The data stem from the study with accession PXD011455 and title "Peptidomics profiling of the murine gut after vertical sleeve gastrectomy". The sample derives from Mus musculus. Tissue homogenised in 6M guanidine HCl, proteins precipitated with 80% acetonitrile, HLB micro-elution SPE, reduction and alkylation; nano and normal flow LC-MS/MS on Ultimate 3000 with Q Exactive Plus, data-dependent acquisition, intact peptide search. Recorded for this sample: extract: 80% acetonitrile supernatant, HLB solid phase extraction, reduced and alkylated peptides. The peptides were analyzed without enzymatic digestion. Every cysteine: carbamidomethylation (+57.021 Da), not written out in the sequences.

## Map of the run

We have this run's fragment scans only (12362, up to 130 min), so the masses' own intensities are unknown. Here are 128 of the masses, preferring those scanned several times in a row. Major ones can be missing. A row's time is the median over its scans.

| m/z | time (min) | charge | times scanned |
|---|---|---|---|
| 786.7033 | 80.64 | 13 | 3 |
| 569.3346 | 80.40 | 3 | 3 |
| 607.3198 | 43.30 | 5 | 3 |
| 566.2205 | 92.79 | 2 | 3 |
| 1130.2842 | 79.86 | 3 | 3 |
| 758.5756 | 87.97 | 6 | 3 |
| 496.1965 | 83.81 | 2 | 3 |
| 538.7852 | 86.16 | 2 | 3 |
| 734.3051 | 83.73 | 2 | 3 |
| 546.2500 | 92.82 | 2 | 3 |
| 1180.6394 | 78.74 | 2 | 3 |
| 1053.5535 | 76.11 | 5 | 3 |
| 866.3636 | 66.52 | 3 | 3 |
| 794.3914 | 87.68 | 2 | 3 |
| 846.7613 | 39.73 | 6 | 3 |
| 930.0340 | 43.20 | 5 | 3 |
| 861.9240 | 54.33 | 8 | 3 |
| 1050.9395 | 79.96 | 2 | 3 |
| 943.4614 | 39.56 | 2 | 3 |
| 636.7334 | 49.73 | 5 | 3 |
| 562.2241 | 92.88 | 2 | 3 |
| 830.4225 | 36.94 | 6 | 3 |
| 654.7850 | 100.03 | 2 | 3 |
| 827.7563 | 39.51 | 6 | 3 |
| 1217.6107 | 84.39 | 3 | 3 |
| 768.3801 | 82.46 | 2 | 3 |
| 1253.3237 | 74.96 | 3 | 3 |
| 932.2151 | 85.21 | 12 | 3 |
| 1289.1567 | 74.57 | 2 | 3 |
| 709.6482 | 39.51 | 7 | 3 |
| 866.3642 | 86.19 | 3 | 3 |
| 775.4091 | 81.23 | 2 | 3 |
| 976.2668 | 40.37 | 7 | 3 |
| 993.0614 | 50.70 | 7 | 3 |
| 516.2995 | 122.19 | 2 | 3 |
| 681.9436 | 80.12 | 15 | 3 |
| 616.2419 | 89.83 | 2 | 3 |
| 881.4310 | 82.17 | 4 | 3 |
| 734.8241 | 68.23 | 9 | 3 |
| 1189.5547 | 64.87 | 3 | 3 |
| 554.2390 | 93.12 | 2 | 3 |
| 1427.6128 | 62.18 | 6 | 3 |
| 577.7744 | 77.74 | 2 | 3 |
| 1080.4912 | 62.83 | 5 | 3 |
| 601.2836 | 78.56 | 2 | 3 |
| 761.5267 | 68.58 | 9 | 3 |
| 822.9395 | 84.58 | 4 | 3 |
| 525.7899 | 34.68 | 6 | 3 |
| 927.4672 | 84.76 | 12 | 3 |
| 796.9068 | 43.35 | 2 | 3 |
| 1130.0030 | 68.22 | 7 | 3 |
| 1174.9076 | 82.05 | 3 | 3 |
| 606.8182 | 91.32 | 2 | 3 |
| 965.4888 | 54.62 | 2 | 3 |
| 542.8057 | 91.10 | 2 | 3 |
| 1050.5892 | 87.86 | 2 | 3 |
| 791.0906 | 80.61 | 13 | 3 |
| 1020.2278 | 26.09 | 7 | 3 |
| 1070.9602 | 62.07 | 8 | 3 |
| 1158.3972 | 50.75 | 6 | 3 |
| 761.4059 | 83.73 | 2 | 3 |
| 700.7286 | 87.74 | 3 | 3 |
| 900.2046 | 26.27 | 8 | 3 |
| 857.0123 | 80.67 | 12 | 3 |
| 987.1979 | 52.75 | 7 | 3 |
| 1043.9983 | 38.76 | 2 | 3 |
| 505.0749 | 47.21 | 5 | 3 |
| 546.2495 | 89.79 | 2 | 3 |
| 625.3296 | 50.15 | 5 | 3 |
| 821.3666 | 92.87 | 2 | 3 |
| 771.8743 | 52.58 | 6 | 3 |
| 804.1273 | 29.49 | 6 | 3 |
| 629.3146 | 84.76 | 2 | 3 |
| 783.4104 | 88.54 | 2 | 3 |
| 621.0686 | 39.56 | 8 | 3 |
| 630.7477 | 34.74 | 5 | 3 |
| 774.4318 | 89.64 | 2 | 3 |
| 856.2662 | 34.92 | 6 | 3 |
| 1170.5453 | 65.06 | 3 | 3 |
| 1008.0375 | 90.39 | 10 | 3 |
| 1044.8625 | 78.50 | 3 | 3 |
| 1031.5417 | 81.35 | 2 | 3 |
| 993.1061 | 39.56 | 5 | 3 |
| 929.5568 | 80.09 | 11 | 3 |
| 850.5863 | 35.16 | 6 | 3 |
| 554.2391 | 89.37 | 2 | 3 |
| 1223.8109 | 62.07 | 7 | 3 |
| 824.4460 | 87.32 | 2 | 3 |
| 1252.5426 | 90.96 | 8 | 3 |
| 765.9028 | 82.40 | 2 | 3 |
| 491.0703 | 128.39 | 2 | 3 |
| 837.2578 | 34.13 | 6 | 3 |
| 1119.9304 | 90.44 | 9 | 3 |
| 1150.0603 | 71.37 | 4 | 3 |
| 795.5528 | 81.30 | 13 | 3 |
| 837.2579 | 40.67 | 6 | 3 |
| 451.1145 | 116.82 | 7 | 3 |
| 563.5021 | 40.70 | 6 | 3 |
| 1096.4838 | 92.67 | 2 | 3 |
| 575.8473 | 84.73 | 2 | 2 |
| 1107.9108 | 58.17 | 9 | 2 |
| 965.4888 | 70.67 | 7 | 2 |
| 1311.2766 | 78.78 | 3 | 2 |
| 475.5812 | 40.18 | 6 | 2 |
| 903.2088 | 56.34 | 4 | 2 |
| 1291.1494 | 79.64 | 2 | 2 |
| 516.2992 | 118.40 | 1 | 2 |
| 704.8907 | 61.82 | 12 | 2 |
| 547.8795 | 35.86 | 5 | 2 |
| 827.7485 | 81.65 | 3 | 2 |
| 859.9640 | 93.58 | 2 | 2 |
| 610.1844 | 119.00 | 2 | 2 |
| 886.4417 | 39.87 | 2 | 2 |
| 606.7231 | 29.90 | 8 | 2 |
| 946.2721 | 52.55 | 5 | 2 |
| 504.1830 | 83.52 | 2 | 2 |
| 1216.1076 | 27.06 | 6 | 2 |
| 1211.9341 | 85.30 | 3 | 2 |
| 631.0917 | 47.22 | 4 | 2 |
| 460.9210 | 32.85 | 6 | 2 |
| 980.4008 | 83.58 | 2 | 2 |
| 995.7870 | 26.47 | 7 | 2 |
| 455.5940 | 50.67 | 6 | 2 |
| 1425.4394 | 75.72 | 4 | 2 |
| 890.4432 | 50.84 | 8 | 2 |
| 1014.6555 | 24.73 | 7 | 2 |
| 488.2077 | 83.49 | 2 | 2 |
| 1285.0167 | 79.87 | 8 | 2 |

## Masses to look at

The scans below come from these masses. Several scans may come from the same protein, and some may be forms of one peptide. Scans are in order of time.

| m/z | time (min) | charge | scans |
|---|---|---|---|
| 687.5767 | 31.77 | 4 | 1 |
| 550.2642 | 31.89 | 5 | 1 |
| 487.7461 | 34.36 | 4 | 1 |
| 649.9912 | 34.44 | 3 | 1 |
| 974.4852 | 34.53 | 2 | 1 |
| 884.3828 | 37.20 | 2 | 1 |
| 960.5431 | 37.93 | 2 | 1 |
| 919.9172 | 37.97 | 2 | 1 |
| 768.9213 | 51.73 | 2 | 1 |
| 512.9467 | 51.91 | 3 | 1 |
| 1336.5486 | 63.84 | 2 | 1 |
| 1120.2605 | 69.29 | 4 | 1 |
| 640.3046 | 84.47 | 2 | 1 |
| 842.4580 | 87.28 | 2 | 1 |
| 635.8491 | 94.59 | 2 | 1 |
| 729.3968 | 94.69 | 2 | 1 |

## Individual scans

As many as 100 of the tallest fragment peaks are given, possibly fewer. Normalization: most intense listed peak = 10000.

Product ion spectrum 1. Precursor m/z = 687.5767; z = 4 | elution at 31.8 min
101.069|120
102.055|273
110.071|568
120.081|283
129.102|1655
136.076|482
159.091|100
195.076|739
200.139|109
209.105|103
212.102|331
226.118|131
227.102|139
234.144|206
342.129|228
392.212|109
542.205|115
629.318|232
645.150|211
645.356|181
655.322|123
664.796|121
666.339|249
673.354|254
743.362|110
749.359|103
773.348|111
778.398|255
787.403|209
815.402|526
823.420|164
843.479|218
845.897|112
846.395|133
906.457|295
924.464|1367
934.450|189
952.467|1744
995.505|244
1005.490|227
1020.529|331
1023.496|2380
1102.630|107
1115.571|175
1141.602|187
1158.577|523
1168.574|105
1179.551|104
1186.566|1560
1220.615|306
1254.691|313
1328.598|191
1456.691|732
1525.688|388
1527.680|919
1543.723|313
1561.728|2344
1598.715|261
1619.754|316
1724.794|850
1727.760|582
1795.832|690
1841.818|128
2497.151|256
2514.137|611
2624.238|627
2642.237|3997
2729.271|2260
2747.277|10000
Annotation: y2 234.144 | y4 392.212 | y7 778.398 | y9 1020.529 | y11 1220.615 | y14 1561.728 | y15 1724.794 | y16 1795.832 | b5 629.318 | b6 815.402 | b7 952.467 | b8 1023.496 | b9 1186.566 | b12 1527.680 | b13 1598.715 | b14 1727.760 | b15 1841.818 | b21 2514.137 | b22 2642.237 | y14-H2O 1543.723 | b7-H2O 934.450 | b8-H2O 1005.490 | b22-H2O 2624.238 | a1 102.055 | a6 787.403 | a7 924.464 | a8 995.505 | prec 2747.277 | internal AK 200.139 | internal PE 227.102 | internal PED 342.129 | internal PEDAE 542.205 | Imm-H 110.071 | Imm-Y 136.076 | Imm-W 159.091
First choice: EERLTWHAYPEDAENKEKESAKS, probability 0.99

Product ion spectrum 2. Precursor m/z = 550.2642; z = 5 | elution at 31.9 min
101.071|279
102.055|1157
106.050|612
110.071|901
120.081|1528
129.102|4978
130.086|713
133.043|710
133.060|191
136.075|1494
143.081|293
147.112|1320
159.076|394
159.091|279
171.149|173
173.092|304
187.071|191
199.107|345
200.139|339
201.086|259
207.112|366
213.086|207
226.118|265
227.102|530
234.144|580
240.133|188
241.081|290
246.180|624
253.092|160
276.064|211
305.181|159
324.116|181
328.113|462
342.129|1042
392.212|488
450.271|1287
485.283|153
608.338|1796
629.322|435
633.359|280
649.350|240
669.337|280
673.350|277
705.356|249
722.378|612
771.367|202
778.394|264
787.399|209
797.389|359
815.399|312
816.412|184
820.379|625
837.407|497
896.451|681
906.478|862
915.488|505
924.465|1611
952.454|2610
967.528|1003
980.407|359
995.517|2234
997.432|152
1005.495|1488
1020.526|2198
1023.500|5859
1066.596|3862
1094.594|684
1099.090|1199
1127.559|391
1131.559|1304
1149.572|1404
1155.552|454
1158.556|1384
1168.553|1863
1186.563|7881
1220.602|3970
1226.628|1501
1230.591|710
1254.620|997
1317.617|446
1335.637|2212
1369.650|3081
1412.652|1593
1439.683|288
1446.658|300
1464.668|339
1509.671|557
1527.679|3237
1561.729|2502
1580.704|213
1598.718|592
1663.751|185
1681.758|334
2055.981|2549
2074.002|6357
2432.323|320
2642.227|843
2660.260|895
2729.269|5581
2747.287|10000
The same neutral mass as scan 1, at another charge and at about the same time. Recurring here: that scan's b13, b22, y2, y4, y7, y9, y11 and y14.
Annotation: y1 106.050 | y2 234.144 | y3 305.181 | y4 392.212 | y6 649.350 | y7 778.394 | y8 906.478 | y9 1020.526 | y10 1149.572 | y11 1220.602 | y12 1335.637 | y13 1464.668 | y14 1561.729 | b5 629.322 | b6 815.399 | b7 952.454 | b8 1023.500 | b9 1186.563 | b11 1412.652 | b12 1527.679 | b13 1598.718 | b22 2642.227 | y10-H2O 1131.559 | y12-H2O 1317.617 | y13-H2O 1446.658 | b2-H2O 241.081 | b6-H2O 797.389 | b8-H2O 1005.495 | b9-H2O 1168.553 | b12-H2O 1509.671 | b13-H2O 1580.704 | a1 102.055 | a7 924.465 | prec 2747.287 | internal SA 159.076 | internal AE-CO 173.092 | internal DA 187.071 | internal PE-CO 199.107 | internal AK 200.139 | internal AE 201.086 | internal PE 227.102 | internal PED-H2O 324.116 | internal PED 342.129 | Imm-H 110.071 | Imm-Y 136.075 | Imm-W 159.091
First choice: EERLTWHAYPEDAENKEKESAKS, probability 0.99

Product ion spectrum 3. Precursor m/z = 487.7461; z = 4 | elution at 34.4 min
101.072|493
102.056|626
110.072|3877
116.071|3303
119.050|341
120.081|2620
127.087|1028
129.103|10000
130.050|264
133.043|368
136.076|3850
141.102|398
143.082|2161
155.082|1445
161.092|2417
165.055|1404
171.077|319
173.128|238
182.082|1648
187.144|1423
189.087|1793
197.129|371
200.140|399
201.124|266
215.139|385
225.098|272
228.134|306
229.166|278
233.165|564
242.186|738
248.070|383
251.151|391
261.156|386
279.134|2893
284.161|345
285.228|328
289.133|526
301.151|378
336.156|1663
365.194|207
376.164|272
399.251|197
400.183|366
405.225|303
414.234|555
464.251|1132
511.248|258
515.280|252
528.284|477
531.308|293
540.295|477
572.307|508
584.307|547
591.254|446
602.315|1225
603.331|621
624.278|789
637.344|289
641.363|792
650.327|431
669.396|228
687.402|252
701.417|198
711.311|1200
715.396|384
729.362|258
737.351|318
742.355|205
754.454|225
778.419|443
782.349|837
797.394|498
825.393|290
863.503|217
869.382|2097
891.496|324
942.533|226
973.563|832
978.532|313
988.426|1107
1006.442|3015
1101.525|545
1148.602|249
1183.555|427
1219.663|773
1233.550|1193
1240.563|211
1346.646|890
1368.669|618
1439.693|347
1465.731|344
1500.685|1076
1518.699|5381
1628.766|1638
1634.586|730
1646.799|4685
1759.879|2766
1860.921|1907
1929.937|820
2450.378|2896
Annotation: y1 182.082 | y2 279.134 | y3 336.156 | y4 464.251 | y5 624.278 | y6 711.311 | y7 782.349 | y8 869.382 | y9 1006.442 | y12 1346.646 | y14 1518.699 | y15 1646.799 | y16 1759.879 | y17 1860.921 | b2 189.087 | b6 602.315 | b7 715.396 | b9 942.533 | b10++ 540.295 | y9-H2O 988.426 | y14-H2O 1500.685 | b2-H2O 171.077 | b3-H2O 284.161 | b6-H2O 584.307 | b11-H2O 1148.602 | a2 161.092 | a7 687.402 | internal GP-CO 127.087 | internal GP 155.082 | internal TL-CO 187.144 | internal TL-H2O 197.129 | internal LN-CO 200.140 | internal TL 215.139 | internal HS 225.098 | internal LN 228.134 | internal LK 242.186 | internal SC 248.070 | internal IH 251.151 | internal CK 289.133 | internal KGD 301.151 | internal NIH 365.194 | internal SCK 376.164 | internal GDLN 400.183 | internal LKGD 414.234 | Imm-H 110.072 | Imm-C(cam) 133.043 | Imm-Y 136.076
First choice: STLKGDLNIHSASCKGPY, probability 0.99

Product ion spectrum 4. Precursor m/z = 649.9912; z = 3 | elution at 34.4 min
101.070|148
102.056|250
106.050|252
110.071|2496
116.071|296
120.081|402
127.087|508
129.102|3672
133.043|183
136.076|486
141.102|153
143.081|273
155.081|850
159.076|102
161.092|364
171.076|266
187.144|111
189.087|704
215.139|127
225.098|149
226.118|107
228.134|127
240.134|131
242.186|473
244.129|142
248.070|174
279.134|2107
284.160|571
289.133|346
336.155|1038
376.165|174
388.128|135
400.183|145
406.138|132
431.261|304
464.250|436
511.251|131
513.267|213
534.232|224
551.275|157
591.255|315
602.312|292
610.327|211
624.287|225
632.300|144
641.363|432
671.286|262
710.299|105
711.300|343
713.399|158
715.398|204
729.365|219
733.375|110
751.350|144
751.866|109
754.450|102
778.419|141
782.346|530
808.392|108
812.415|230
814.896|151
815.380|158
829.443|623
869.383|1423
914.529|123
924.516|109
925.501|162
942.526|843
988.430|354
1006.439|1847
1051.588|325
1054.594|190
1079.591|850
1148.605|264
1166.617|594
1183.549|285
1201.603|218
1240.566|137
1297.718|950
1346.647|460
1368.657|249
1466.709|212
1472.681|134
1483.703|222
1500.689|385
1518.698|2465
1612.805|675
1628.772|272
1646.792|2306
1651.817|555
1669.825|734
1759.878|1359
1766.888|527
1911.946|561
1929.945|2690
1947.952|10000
The same neutral mass as scan 3, at another charge and at about the same time. Recurring here: that scan's y5, y7, y8, y9, y12, y14, y15 and y16.
Annotation: y2 279.134 | y3 336.155 | y4 464.250 | y5 624.287 | y7 782.346 | y8 869.383 | y9 1006.439 | y12 1346.647 | y14 1518.698 | y15 1646.792 | y16 1759.878 | b2 189.087 | b6 602.312 | b7 715.398 | b8 829.443 | b9 942.526 | b10 1079.591 | b11 1166.617 | b15 1612.805 | b16 1669.825 | b17 1766.888 | y9-H2O 988.430 | y14-H2O 1500.689 | y15-H2O 1628.772 | y15-H2O++ 814.896 | y15-NH3++ 815.380 | b2-H2O 171.076 | b3-H2O 284.160 | b8-NH3 812.415 | b9-H2O 924.516 | b9-NH3 925.501 | b11-H2O 1148.605 | b12-H2O++ 610.327 | b14-H2O 1466.709 | b16-H2O 1651.817 | a2 161.092 | a9 914.529 | a10 1051.588 | prec 1947.952 | internal GP-CO 127.087 | internal GP 155.081 | internal SA 159.076 | internal TL-CO 187.144 | internal TL 215.139 | internal HS 225.098 | internal LN 228.134 | internal LK 242.186 | internal SC 248.070 | internal CK 289.133 | internal SCK 376.165 | internal GDLN 400.183 | internal SASC 406.138 | Imm-H 110.071 | Imm-C(cam) 133.043 | Imm-Y 136.076
First choice: STLKGDLNIHSASCKGPY, probability 0.99

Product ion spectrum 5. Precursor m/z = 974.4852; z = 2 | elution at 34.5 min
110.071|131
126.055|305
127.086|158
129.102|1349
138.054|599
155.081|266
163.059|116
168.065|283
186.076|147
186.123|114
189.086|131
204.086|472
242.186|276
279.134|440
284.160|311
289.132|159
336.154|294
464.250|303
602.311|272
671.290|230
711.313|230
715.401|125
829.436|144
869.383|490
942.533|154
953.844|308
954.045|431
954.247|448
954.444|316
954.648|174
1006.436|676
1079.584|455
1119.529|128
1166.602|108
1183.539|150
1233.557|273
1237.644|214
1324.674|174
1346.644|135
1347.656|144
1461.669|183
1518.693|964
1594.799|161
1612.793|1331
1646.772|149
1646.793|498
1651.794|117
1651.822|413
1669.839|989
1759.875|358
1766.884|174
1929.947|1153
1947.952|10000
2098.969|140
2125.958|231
The same neutral mass as scan 3, at another charge and at about the same time. Shared peaks include that scan's y4, y6, y8, y9, y12, y14, y15 and y16.
Annotation: y2 279.134 | y3 336.154 | y4 464.250 | y6 711.313 | y8 869.383 | y9 1006.436 | y10 1119.529 | y11 1233.557 | y12 1346.644 | y13 1461.669 | y14 1518.693 | y15 1646.793 | y16 1759.875 | b2 189.086 | b6 602.311 | b7 715.401 | b8 829.436 | b9 942.533 | b10 1079.584 | b11 1166.602 | b12 1237.644 | b13 1324.674 | b15 1612.793 | b16 1669.839 | b17 1766.884 | b3-H2O 284.160 | b15-H2O 1594.799 | b16-H2O 1651.822 | prec 1947.952 | Imm-H 110.071 | y12 isotope 1347.656
First choice: STLKGDLNIHSASCKGPY, probability 0.99

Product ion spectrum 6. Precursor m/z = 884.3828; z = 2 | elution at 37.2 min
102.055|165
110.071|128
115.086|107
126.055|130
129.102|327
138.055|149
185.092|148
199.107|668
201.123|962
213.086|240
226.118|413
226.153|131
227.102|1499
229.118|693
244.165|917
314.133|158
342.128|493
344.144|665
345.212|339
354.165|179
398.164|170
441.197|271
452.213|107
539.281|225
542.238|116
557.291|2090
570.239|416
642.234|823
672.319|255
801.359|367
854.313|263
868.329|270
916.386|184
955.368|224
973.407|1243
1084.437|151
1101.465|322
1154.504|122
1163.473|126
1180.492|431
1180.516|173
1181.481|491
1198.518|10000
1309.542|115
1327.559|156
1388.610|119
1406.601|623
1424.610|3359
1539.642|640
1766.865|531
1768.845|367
Annotation: y2 244.165 | y3 345.212 | y5 557.291 | y6 672.319 | y7 801.359 | y8 916.386 | y9 973.407 | y10 1101.465 | y11 1198.518 | y12 1327.559 | y13 1424.610 | y14 1539.642 | b2 229.118 | b3 344.144 | b4 441.197 | b5 570.239 | y1-H2O 129.102 | y2-H2O 226.153 | y5-H2O 539.281 | y10-NH3 1084.437 | y11-H2O 1180.516 | y11-NH3 1181.481 | y12-H2O 1309.542 | y13-H2O 1406.601 | a2 201.123 | internal DP-CO 185.092 | internal TP 199.107 | internal DP 213.086 | internal PQ 226.118 | internal PE 227.102 | internal PDT 314.133 | internal DPE 342.128 | internal PQGD 398.164 | internal PEPQ 452.213 | internal PQGDED 642.234 | Imm-E 102.055
First choice: DLDPEPQGDEDPDTPK, probability 0.99

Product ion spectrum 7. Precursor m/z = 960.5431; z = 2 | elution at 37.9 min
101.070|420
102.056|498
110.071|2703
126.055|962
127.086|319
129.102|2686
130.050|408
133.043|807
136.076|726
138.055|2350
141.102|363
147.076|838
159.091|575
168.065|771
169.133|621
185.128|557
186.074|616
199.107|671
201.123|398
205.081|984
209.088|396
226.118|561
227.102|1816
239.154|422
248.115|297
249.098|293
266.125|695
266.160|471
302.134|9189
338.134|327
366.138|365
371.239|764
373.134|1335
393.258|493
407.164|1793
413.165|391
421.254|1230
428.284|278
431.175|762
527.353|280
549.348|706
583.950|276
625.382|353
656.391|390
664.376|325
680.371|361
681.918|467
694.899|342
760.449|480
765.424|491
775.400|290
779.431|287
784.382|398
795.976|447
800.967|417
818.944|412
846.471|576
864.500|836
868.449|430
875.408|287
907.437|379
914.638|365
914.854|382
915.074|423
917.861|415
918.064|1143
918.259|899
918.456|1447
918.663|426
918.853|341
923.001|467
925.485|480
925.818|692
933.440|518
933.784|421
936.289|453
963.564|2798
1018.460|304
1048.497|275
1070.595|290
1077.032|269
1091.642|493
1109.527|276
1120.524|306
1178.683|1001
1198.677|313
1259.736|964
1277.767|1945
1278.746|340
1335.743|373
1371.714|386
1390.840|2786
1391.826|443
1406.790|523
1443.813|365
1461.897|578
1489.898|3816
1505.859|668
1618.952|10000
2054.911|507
Annotation: y2 205.081 | y3 302.134 | y4 431.175 | y13 1371.714 | y15++ 818.944 | b2 185.128 | b4 421.254 | b5 549.348 | b6 664.376 | b7 765.424 | b8 864.500 | b9 963.564 | b10 1091.642 | b11 1178.683 | b12 1277.767 | b13 1390.840 | b14 1489.898 | b15 1618.952 | y4-H2O 413.165 | b8-H2O 846.471 | b12-H2O 1259.736 | b15-H2O++ 800.967 | a4 393.258 | internal EP-CO 199.107 | internal TV 201.123 | internal EP 227.102 | internal HK 266.160 | internal TVVK 428.284 | Imm-E 102.056 | Imm-H 110.071
First choice: ALVHKDTVVKSVIVEPEG, probability 0.99

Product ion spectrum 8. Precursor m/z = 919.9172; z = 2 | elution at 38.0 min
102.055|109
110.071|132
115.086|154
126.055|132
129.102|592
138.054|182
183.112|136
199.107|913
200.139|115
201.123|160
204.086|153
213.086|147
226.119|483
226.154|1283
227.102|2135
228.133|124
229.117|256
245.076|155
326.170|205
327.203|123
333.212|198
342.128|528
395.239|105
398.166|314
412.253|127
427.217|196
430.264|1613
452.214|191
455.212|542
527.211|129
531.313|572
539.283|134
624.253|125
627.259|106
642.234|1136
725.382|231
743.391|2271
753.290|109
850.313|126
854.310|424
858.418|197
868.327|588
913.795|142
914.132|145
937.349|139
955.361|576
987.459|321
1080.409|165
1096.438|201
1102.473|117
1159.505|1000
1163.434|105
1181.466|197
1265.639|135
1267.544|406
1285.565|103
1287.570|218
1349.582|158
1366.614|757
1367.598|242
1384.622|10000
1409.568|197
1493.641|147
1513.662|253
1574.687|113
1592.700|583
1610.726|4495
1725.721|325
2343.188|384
Annotation: y3 333.212 | y4 430.264 | y5 531.313 | y7 743.391 | y8 858.418 | y9 987.459 | y11 1159.505 | y12 1287.570 | y13 1384.622 | y14 1513.662 | y15 1610.726 | b2 229.117 | b3 326.170 | b4 455.212 | b10 1096.438 | b13 1409.568 | y4-H2O 412.253 | y7-H2O 725.382 | y13-H2O 1366.614 | y13-NH3 1367.598 | y15-H2O 1592.700 | a2 201.123 | a4 427.217 | internal TP 199.107 | internal DP 213.086 | internal PQ 226.119 | internal PK 226.154 | internal PE 227.102 | internal DE 245.076 | internal TPK 327.203 | internal DPE 342.128 | internal PQGD 398.166 | internal PEPQ 452.214 | internal PQGDE 527.211 | internal PDTPK 539.283 | internal PQGDED 642.234 | Imm-E 102.055
First choice: LDPEPQGDEDPDTPKSV, probability 0.99

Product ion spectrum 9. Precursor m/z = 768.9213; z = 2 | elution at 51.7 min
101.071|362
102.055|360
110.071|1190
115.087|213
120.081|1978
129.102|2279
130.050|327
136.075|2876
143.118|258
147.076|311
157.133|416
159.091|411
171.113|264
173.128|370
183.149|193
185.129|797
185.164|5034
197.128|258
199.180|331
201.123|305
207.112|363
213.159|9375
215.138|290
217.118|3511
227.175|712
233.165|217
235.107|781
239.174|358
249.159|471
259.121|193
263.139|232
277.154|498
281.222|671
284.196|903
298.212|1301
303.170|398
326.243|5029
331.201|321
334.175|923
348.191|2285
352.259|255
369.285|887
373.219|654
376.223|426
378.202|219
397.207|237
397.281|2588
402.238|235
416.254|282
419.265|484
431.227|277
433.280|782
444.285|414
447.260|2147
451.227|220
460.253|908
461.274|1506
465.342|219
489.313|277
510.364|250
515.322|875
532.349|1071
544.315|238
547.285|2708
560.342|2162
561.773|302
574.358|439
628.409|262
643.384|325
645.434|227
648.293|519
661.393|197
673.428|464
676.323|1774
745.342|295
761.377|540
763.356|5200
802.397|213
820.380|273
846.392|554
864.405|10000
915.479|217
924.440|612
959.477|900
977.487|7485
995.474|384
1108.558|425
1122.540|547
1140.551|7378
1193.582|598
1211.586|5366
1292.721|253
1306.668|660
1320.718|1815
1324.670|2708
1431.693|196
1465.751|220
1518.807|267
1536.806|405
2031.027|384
Annotation: y2 217.118 | y3 373.219 | y4 460.253 | y5 547.285 | y6 676.323 | y7 763.356 | y8 864.405 | y9 977.487 | y10 1140.551 | y11 1211.586 | y12 1324.670 | b2 213.159 | b3 326.243 | b4 397.281 | b5 560.342 | b6 673.428 | b12 1320.718 | y1-H2O 102.055 | y7-H2O 745.342 | y8-H2O 846.392 | y9-H2O 959.477 | y10-H2O 1122.540 | y10-H2O++ 561.773 | y11-H2O 1193.582 | y12-H2O 1306.668 | a2 185.164 | a4 369.285 | a5 532.349 | a6 645.434 | a12 1292.721 | internal LA-CO 157.133 | internal LA 185.129 | internal LT-H2O 197.128 | internal LL-CO 199.180 | internal AY-CO 207.112 | internal LT 215.138 | internal LL 227.175 | internal AY 235.107 | internal YL-CO 249.159 | internal YL 277.154 | internal LLA 298.212 | internal LAY 348.191 | internal YLT 378.202 | internal LLAY 461.274 | Imm-Y 136.075
First choice: VLLAYLTSESSRPT, probability 0.99

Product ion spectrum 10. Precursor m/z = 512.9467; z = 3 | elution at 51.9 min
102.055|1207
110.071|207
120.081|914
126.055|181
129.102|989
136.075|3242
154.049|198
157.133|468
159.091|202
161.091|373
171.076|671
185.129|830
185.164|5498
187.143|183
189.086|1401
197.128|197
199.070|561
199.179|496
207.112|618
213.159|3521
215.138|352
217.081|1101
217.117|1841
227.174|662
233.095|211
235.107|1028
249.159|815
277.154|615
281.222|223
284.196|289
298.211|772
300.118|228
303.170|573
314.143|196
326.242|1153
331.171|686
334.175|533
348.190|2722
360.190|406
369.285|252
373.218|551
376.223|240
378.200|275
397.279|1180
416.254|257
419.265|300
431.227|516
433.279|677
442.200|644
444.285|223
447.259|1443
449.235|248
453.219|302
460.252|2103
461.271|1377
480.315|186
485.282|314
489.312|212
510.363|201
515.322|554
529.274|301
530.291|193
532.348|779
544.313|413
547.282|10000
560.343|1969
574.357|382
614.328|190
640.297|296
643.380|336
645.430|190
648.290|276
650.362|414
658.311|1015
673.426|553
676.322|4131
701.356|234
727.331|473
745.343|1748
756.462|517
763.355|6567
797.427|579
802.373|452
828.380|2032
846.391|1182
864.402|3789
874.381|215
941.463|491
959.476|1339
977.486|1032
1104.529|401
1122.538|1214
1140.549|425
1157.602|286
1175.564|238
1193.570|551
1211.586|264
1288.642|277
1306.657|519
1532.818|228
Same neutral mass as scan 9, at another charge and at about the same time. The peaks in common include scan 9's y4, y5, y6, y7, y8, y9, y10 and y11.
Annotation: y2 217.117 | y3 373.218 | y4 460.252 | y5 547.282 | y6 676.322 | y7 763.355 | y8 864.402 | y9 977.486 | y10 1140.549 | y11 1211.586 | b2 213.159 | b3 326.242 | b4 397.279 | b5 560.343 | b6 673.426 | y1-H2O 102.055 | y5-H2O 529.274 | y6-H2O 658.311 | y7-H2O 745.343 | y8-H2O 846.391 | y9-H2O 959.476 | y10-H2O 1122.538 | y11-H2O 1193.570 | y12-H2O 1306.657 | b7-H2O 756.462 | a2 185.164 | a4 369.285 | a5 532.348 | a6 645.430 | internal LA-CO 157.133 | internal TS-CO 161.091 | internal TS-H2O 171.076 | internal LA 185.129 | internal LT-CO 187.143 | internal TS 189.086 | internal LT-H2O 197.128 | internal SE-H2O 199.070 | internal LL-CO 199.179 | internal AY-CO 207.112 | internal LT 215.138 | internal SE 217.081 | internal LL 227.174 | internal AY 235.107 | internal YL-CO 249.159 | internal YL 277.154 | internal LLA 298.211 | internal SSR 331.171 | internal LAY 348.190 | internal YLT-H2O 360.190 | internal YLT 378.200 | internal AYLT 449.235 | internal LLAY 461.271 | Imm-Y 136.075
First choice: VLLAYLTSESSRPT, probability 0.99

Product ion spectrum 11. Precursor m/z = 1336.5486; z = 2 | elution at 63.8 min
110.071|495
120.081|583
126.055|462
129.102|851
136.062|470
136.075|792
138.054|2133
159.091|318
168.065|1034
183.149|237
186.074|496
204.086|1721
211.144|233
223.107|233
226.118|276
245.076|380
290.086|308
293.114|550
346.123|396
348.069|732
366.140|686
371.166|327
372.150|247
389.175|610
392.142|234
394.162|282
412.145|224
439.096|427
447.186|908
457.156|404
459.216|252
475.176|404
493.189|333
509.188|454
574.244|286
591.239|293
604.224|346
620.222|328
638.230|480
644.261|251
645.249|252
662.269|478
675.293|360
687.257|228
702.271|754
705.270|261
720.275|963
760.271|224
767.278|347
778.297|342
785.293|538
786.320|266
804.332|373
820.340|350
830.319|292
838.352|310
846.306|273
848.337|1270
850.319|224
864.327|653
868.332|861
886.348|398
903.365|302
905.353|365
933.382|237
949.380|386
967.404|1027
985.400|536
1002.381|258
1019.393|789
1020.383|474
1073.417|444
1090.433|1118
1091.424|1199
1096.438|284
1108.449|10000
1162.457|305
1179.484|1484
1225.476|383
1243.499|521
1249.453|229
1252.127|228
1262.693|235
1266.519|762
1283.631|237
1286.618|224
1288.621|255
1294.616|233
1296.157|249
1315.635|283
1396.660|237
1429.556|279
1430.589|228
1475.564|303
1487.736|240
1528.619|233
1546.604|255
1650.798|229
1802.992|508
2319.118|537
Annotation: y4 389.175 | y7 662.269 | y9 864.327 | y11 1108.449 | y12 1179.484 | y13 1266.519 | b2 293.114 | b3 394.162 | b4 509.188 | b5 638.230 | b6 785.293 | b7 886.348 | b8 985.400 | b10 1243.499 | y4-H2O 371.166 | y4-NH3 372.150 | y7-H2O 644.261 | y7-NH3 645.249 | y8-NH3 760.271 | y9-H2O 846.306 | y11-H2O 1090.433 | y11-NH3 1091.424 | y12-NH3 1162.457 | b5-H2O 620.222 | b6-H2O 767.278 | b7-H2O 868.332 | b8-H2O 967.404 | b9-H2O 1096.438 | b10-H2O 1225.476 | b12-H2O 1475.564 | b13-H2O 1546.604 | internal DE 245.076 | internal ETD 346.123 | internal DEF 392.142 | internal PFSD 447.186 | internal TDEF 493.189 | internal PFSDGS 591.239 | Imm-F 120.081 | Imm-Y 136.075
First choice: YETDEFTVEEYSAPFSDGSEQGNA, probability 0.99

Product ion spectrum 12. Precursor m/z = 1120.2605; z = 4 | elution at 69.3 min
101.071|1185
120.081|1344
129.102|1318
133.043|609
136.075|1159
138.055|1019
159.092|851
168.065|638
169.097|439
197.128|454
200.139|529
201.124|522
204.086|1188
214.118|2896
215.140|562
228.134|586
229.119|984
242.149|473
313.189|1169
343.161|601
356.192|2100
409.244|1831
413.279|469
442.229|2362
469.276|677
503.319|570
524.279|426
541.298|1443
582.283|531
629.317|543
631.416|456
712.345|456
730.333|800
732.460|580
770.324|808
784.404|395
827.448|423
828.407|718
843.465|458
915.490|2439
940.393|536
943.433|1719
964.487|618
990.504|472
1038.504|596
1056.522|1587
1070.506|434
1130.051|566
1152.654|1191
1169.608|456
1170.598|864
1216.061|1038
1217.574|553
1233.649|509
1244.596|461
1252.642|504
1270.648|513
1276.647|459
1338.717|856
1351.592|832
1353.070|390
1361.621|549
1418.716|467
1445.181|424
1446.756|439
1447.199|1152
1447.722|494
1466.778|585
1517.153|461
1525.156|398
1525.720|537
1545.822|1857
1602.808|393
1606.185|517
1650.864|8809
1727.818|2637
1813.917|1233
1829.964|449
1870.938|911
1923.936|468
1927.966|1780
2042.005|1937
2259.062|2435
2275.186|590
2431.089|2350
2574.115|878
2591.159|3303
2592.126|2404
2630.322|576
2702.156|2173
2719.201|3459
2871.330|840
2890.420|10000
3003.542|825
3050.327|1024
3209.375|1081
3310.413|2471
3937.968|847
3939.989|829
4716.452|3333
Annotation: none
First choice: none found

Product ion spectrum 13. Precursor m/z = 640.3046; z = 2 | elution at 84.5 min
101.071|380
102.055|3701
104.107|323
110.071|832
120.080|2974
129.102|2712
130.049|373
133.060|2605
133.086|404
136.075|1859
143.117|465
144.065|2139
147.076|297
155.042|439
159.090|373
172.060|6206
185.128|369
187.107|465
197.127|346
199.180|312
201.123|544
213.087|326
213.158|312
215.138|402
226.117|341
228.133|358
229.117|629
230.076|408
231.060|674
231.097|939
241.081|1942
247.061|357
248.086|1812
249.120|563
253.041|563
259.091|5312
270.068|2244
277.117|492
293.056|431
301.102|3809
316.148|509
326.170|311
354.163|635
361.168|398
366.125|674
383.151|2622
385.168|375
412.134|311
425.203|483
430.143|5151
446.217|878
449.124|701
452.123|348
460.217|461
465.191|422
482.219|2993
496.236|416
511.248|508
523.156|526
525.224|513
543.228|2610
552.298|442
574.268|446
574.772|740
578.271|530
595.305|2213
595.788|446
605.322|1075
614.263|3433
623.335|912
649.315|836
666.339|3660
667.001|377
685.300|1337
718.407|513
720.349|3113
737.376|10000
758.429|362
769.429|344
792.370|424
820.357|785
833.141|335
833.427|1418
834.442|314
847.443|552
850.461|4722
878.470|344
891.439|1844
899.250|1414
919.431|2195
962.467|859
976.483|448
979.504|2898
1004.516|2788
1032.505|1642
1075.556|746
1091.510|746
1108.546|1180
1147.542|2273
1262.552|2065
Annotation: y2 133.060 | y3 248.086 | b2 187.107 | b4 361.168 | b10 919.431 | b11 1032.505 | b12 1147.542 | y3-H2O 230.076 | a10 891.439 | a11 1004.516
First choice: SVSSSSPISSLDGG, probability 0.90

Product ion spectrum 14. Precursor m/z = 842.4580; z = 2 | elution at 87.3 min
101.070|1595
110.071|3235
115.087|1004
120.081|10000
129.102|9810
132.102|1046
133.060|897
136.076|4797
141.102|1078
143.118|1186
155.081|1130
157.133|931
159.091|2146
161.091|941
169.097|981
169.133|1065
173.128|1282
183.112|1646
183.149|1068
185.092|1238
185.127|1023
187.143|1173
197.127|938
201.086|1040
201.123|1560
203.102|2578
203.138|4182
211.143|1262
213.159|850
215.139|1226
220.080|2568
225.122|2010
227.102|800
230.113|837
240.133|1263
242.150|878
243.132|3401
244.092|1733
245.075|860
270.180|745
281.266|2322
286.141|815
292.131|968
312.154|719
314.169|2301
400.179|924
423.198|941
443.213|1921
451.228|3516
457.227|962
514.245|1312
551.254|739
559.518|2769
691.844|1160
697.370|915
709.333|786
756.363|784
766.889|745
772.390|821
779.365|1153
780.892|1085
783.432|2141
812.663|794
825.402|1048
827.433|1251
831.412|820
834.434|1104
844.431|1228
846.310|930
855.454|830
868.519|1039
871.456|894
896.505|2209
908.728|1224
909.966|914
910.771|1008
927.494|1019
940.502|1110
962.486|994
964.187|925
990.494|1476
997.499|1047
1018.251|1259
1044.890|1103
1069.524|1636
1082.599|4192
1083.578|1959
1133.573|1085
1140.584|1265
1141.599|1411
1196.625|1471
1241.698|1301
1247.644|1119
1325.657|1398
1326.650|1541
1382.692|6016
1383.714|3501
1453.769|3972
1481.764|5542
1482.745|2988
Annotation: y2 203.138 | y11 1241.698 | b2 243.132 | b3 314.169 | b4 443.213 | b5 514.245 | b7 783.432 | b8 896.505 | b9 1082.599 | b10 1196.625 | b11 1325.657 | b12 1382.692 | b12++ 691.844 | b13 1481.764 | y2-H2O 185.127 | b2-H2O 225.122 | a2 215.139 | a8 868.519 | a13 1453.769 | internal GVL 270.180 | internal NEGV 400.179 | Imm-W 159.091 | b11 isotope 1326.650
First choice: [Acetyl]-SLAEAIRLWNEGVLA, probability 0.99

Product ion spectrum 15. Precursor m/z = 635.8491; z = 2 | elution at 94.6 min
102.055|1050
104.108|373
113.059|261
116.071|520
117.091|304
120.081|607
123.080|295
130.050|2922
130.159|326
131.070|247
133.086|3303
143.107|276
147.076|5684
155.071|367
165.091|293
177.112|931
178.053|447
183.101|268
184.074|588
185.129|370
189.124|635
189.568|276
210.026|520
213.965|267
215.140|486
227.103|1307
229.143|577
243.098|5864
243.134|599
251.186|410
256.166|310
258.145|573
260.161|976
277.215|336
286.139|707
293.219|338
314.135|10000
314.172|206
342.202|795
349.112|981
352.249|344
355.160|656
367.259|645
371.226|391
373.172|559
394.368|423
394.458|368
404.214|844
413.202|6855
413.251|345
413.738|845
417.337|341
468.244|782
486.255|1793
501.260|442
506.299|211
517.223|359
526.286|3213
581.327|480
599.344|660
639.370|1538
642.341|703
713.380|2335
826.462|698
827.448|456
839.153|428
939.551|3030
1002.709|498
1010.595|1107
Annotation: y1 147.076 | y2 260.161 | y4 404.214 | b2 243.098 | b3 314.135 | b4 413.202 | b5 526.286 | b6 639.370 | y1-NH3 130.050 | y2-NH3 243.134 | y9-H2O 939.551 | y10-H2O 1010.595 | a3 286.139 | internal LSG 258.145 | internal LID 342.202 | internal LSGL 371.226 | internal DLSG 373.172 | Imm-E 102.055
First choice: [Acetyl]-AEAVLIDLSGLQ, probability 0.99

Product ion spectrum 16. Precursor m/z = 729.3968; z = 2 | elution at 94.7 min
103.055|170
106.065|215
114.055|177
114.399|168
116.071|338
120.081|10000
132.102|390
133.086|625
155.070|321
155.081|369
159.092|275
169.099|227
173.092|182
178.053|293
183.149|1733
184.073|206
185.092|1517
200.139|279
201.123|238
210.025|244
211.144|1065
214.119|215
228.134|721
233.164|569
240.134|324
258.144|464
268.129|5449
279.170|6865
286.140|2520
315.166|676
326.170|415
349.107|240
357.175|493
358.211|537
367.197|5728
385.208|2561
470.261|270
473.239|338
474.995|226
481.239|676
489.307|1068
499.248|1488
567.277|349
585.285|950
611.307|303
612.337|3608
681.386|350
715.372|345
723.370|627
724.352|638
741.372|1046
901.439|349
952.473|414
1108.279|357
Annotation: y1 132.102 | y2 279.170 | y4 489.307 | b1 114.055 | b2 185.092 | b3 286.140 | b4 385.208 | b5 499.248 | b6 612.337 | b7 741.372 | b3-H2O 268.129 | b4-H2O 367.197 | b5-H2O 481.239 | b7-H2O 723.370 | b7-NH3 724.352 | a3 258.144 | internal AT-H2O 155.081 | internal AT 173.092 | internal PI-CO 183.149 | internal NL-CO 200.139 | internal TV 201.123 | internal PI 211.144 | internal VN 214.119 | internal NL 228.134 | internal TVN 315.166 | internal LDP 326.170 | internal NLE 357.175 | internal PIF 358.211 | internal NLEL 470.261 | internal DPIF 473.239 | Imm-F 120.081
First choice: [Acetyl]-AATVNLELDPIFL, probability 0.99

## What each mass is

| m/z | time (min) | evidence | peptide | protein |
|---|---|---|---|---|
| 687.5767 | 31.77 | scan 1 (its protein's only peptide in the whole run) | EERLTWHAYPEDAENKEKESAKS | Cbx5 (rests on one peptide) |
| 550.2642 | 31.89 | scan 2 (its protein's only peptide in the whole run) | EERLTWHAYPEDAENKEKESAKS | Cbx5 (rests on one peptide) |
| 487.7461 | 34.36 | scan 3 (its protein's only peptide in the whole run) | STLKGDLNIHSASCKGPY | Chil3 (rests on one peptide) |
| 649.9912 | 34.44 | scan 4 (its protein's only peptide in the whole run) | STLKGDLNIHSASCKGPY | Chil3 (rests on one peptide) |
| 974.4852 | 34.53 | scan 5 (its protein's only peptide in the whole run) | STLKGDLNIHSASCKGPY | Chil3 (rests on one peptide) |
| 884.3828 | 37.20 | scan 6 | DLDPEPQGDEDPDTPK | Camp |
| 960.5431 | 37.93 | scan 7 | ALVHKDTVVKSVIVEPEG | Pzp |
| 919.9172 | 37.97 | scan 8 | LDPEPQGDEDPDTPKSV | Camp |
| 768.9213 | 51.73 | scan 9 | VLLAYLTSESSRPT | Pzp |
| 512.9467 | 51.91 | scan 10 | VLLAYLTSESSRPT | Pzp |
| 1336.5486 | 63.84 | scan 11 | YETDEFTVEEYSAPFSDGSEQGNA | Pzp |
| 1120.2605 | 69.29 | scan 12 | not assigned | - |
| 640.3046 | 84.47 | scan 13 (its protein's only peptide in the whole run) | SVSSSSPISSLDGG | Ccnf (rests on one peptide) |
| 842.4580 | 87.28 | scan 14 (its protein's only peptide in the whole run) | [Acetyl]-SLAEAIRLWNEGVLA | Ncf2 (rests on one peptide) |
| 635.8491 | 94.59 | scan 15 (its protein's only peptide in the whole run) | [Acetyl]-AEAVLIDLSGLQ | Lacc1 (rests on one peptide) |
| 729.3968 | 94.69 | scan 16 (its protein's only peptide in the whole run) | [Acetyl]-AATVNLELDPIFL | Ints12 (rests on one peptide) |

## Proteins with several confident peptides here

- Scans 6 and 8: 2 peptides of Cathelicidin antimicrobial peptide (Camp, P51437). These scans cover residues 57-74 of its 172 residues.
- Scans 7, 9, 10 and 11: 3 peptides of Pregnancy zone protein (Pzp, Q61838). These scans cover residues 904-921, 1225-1238 and 1472-1495 of its 1495 residues.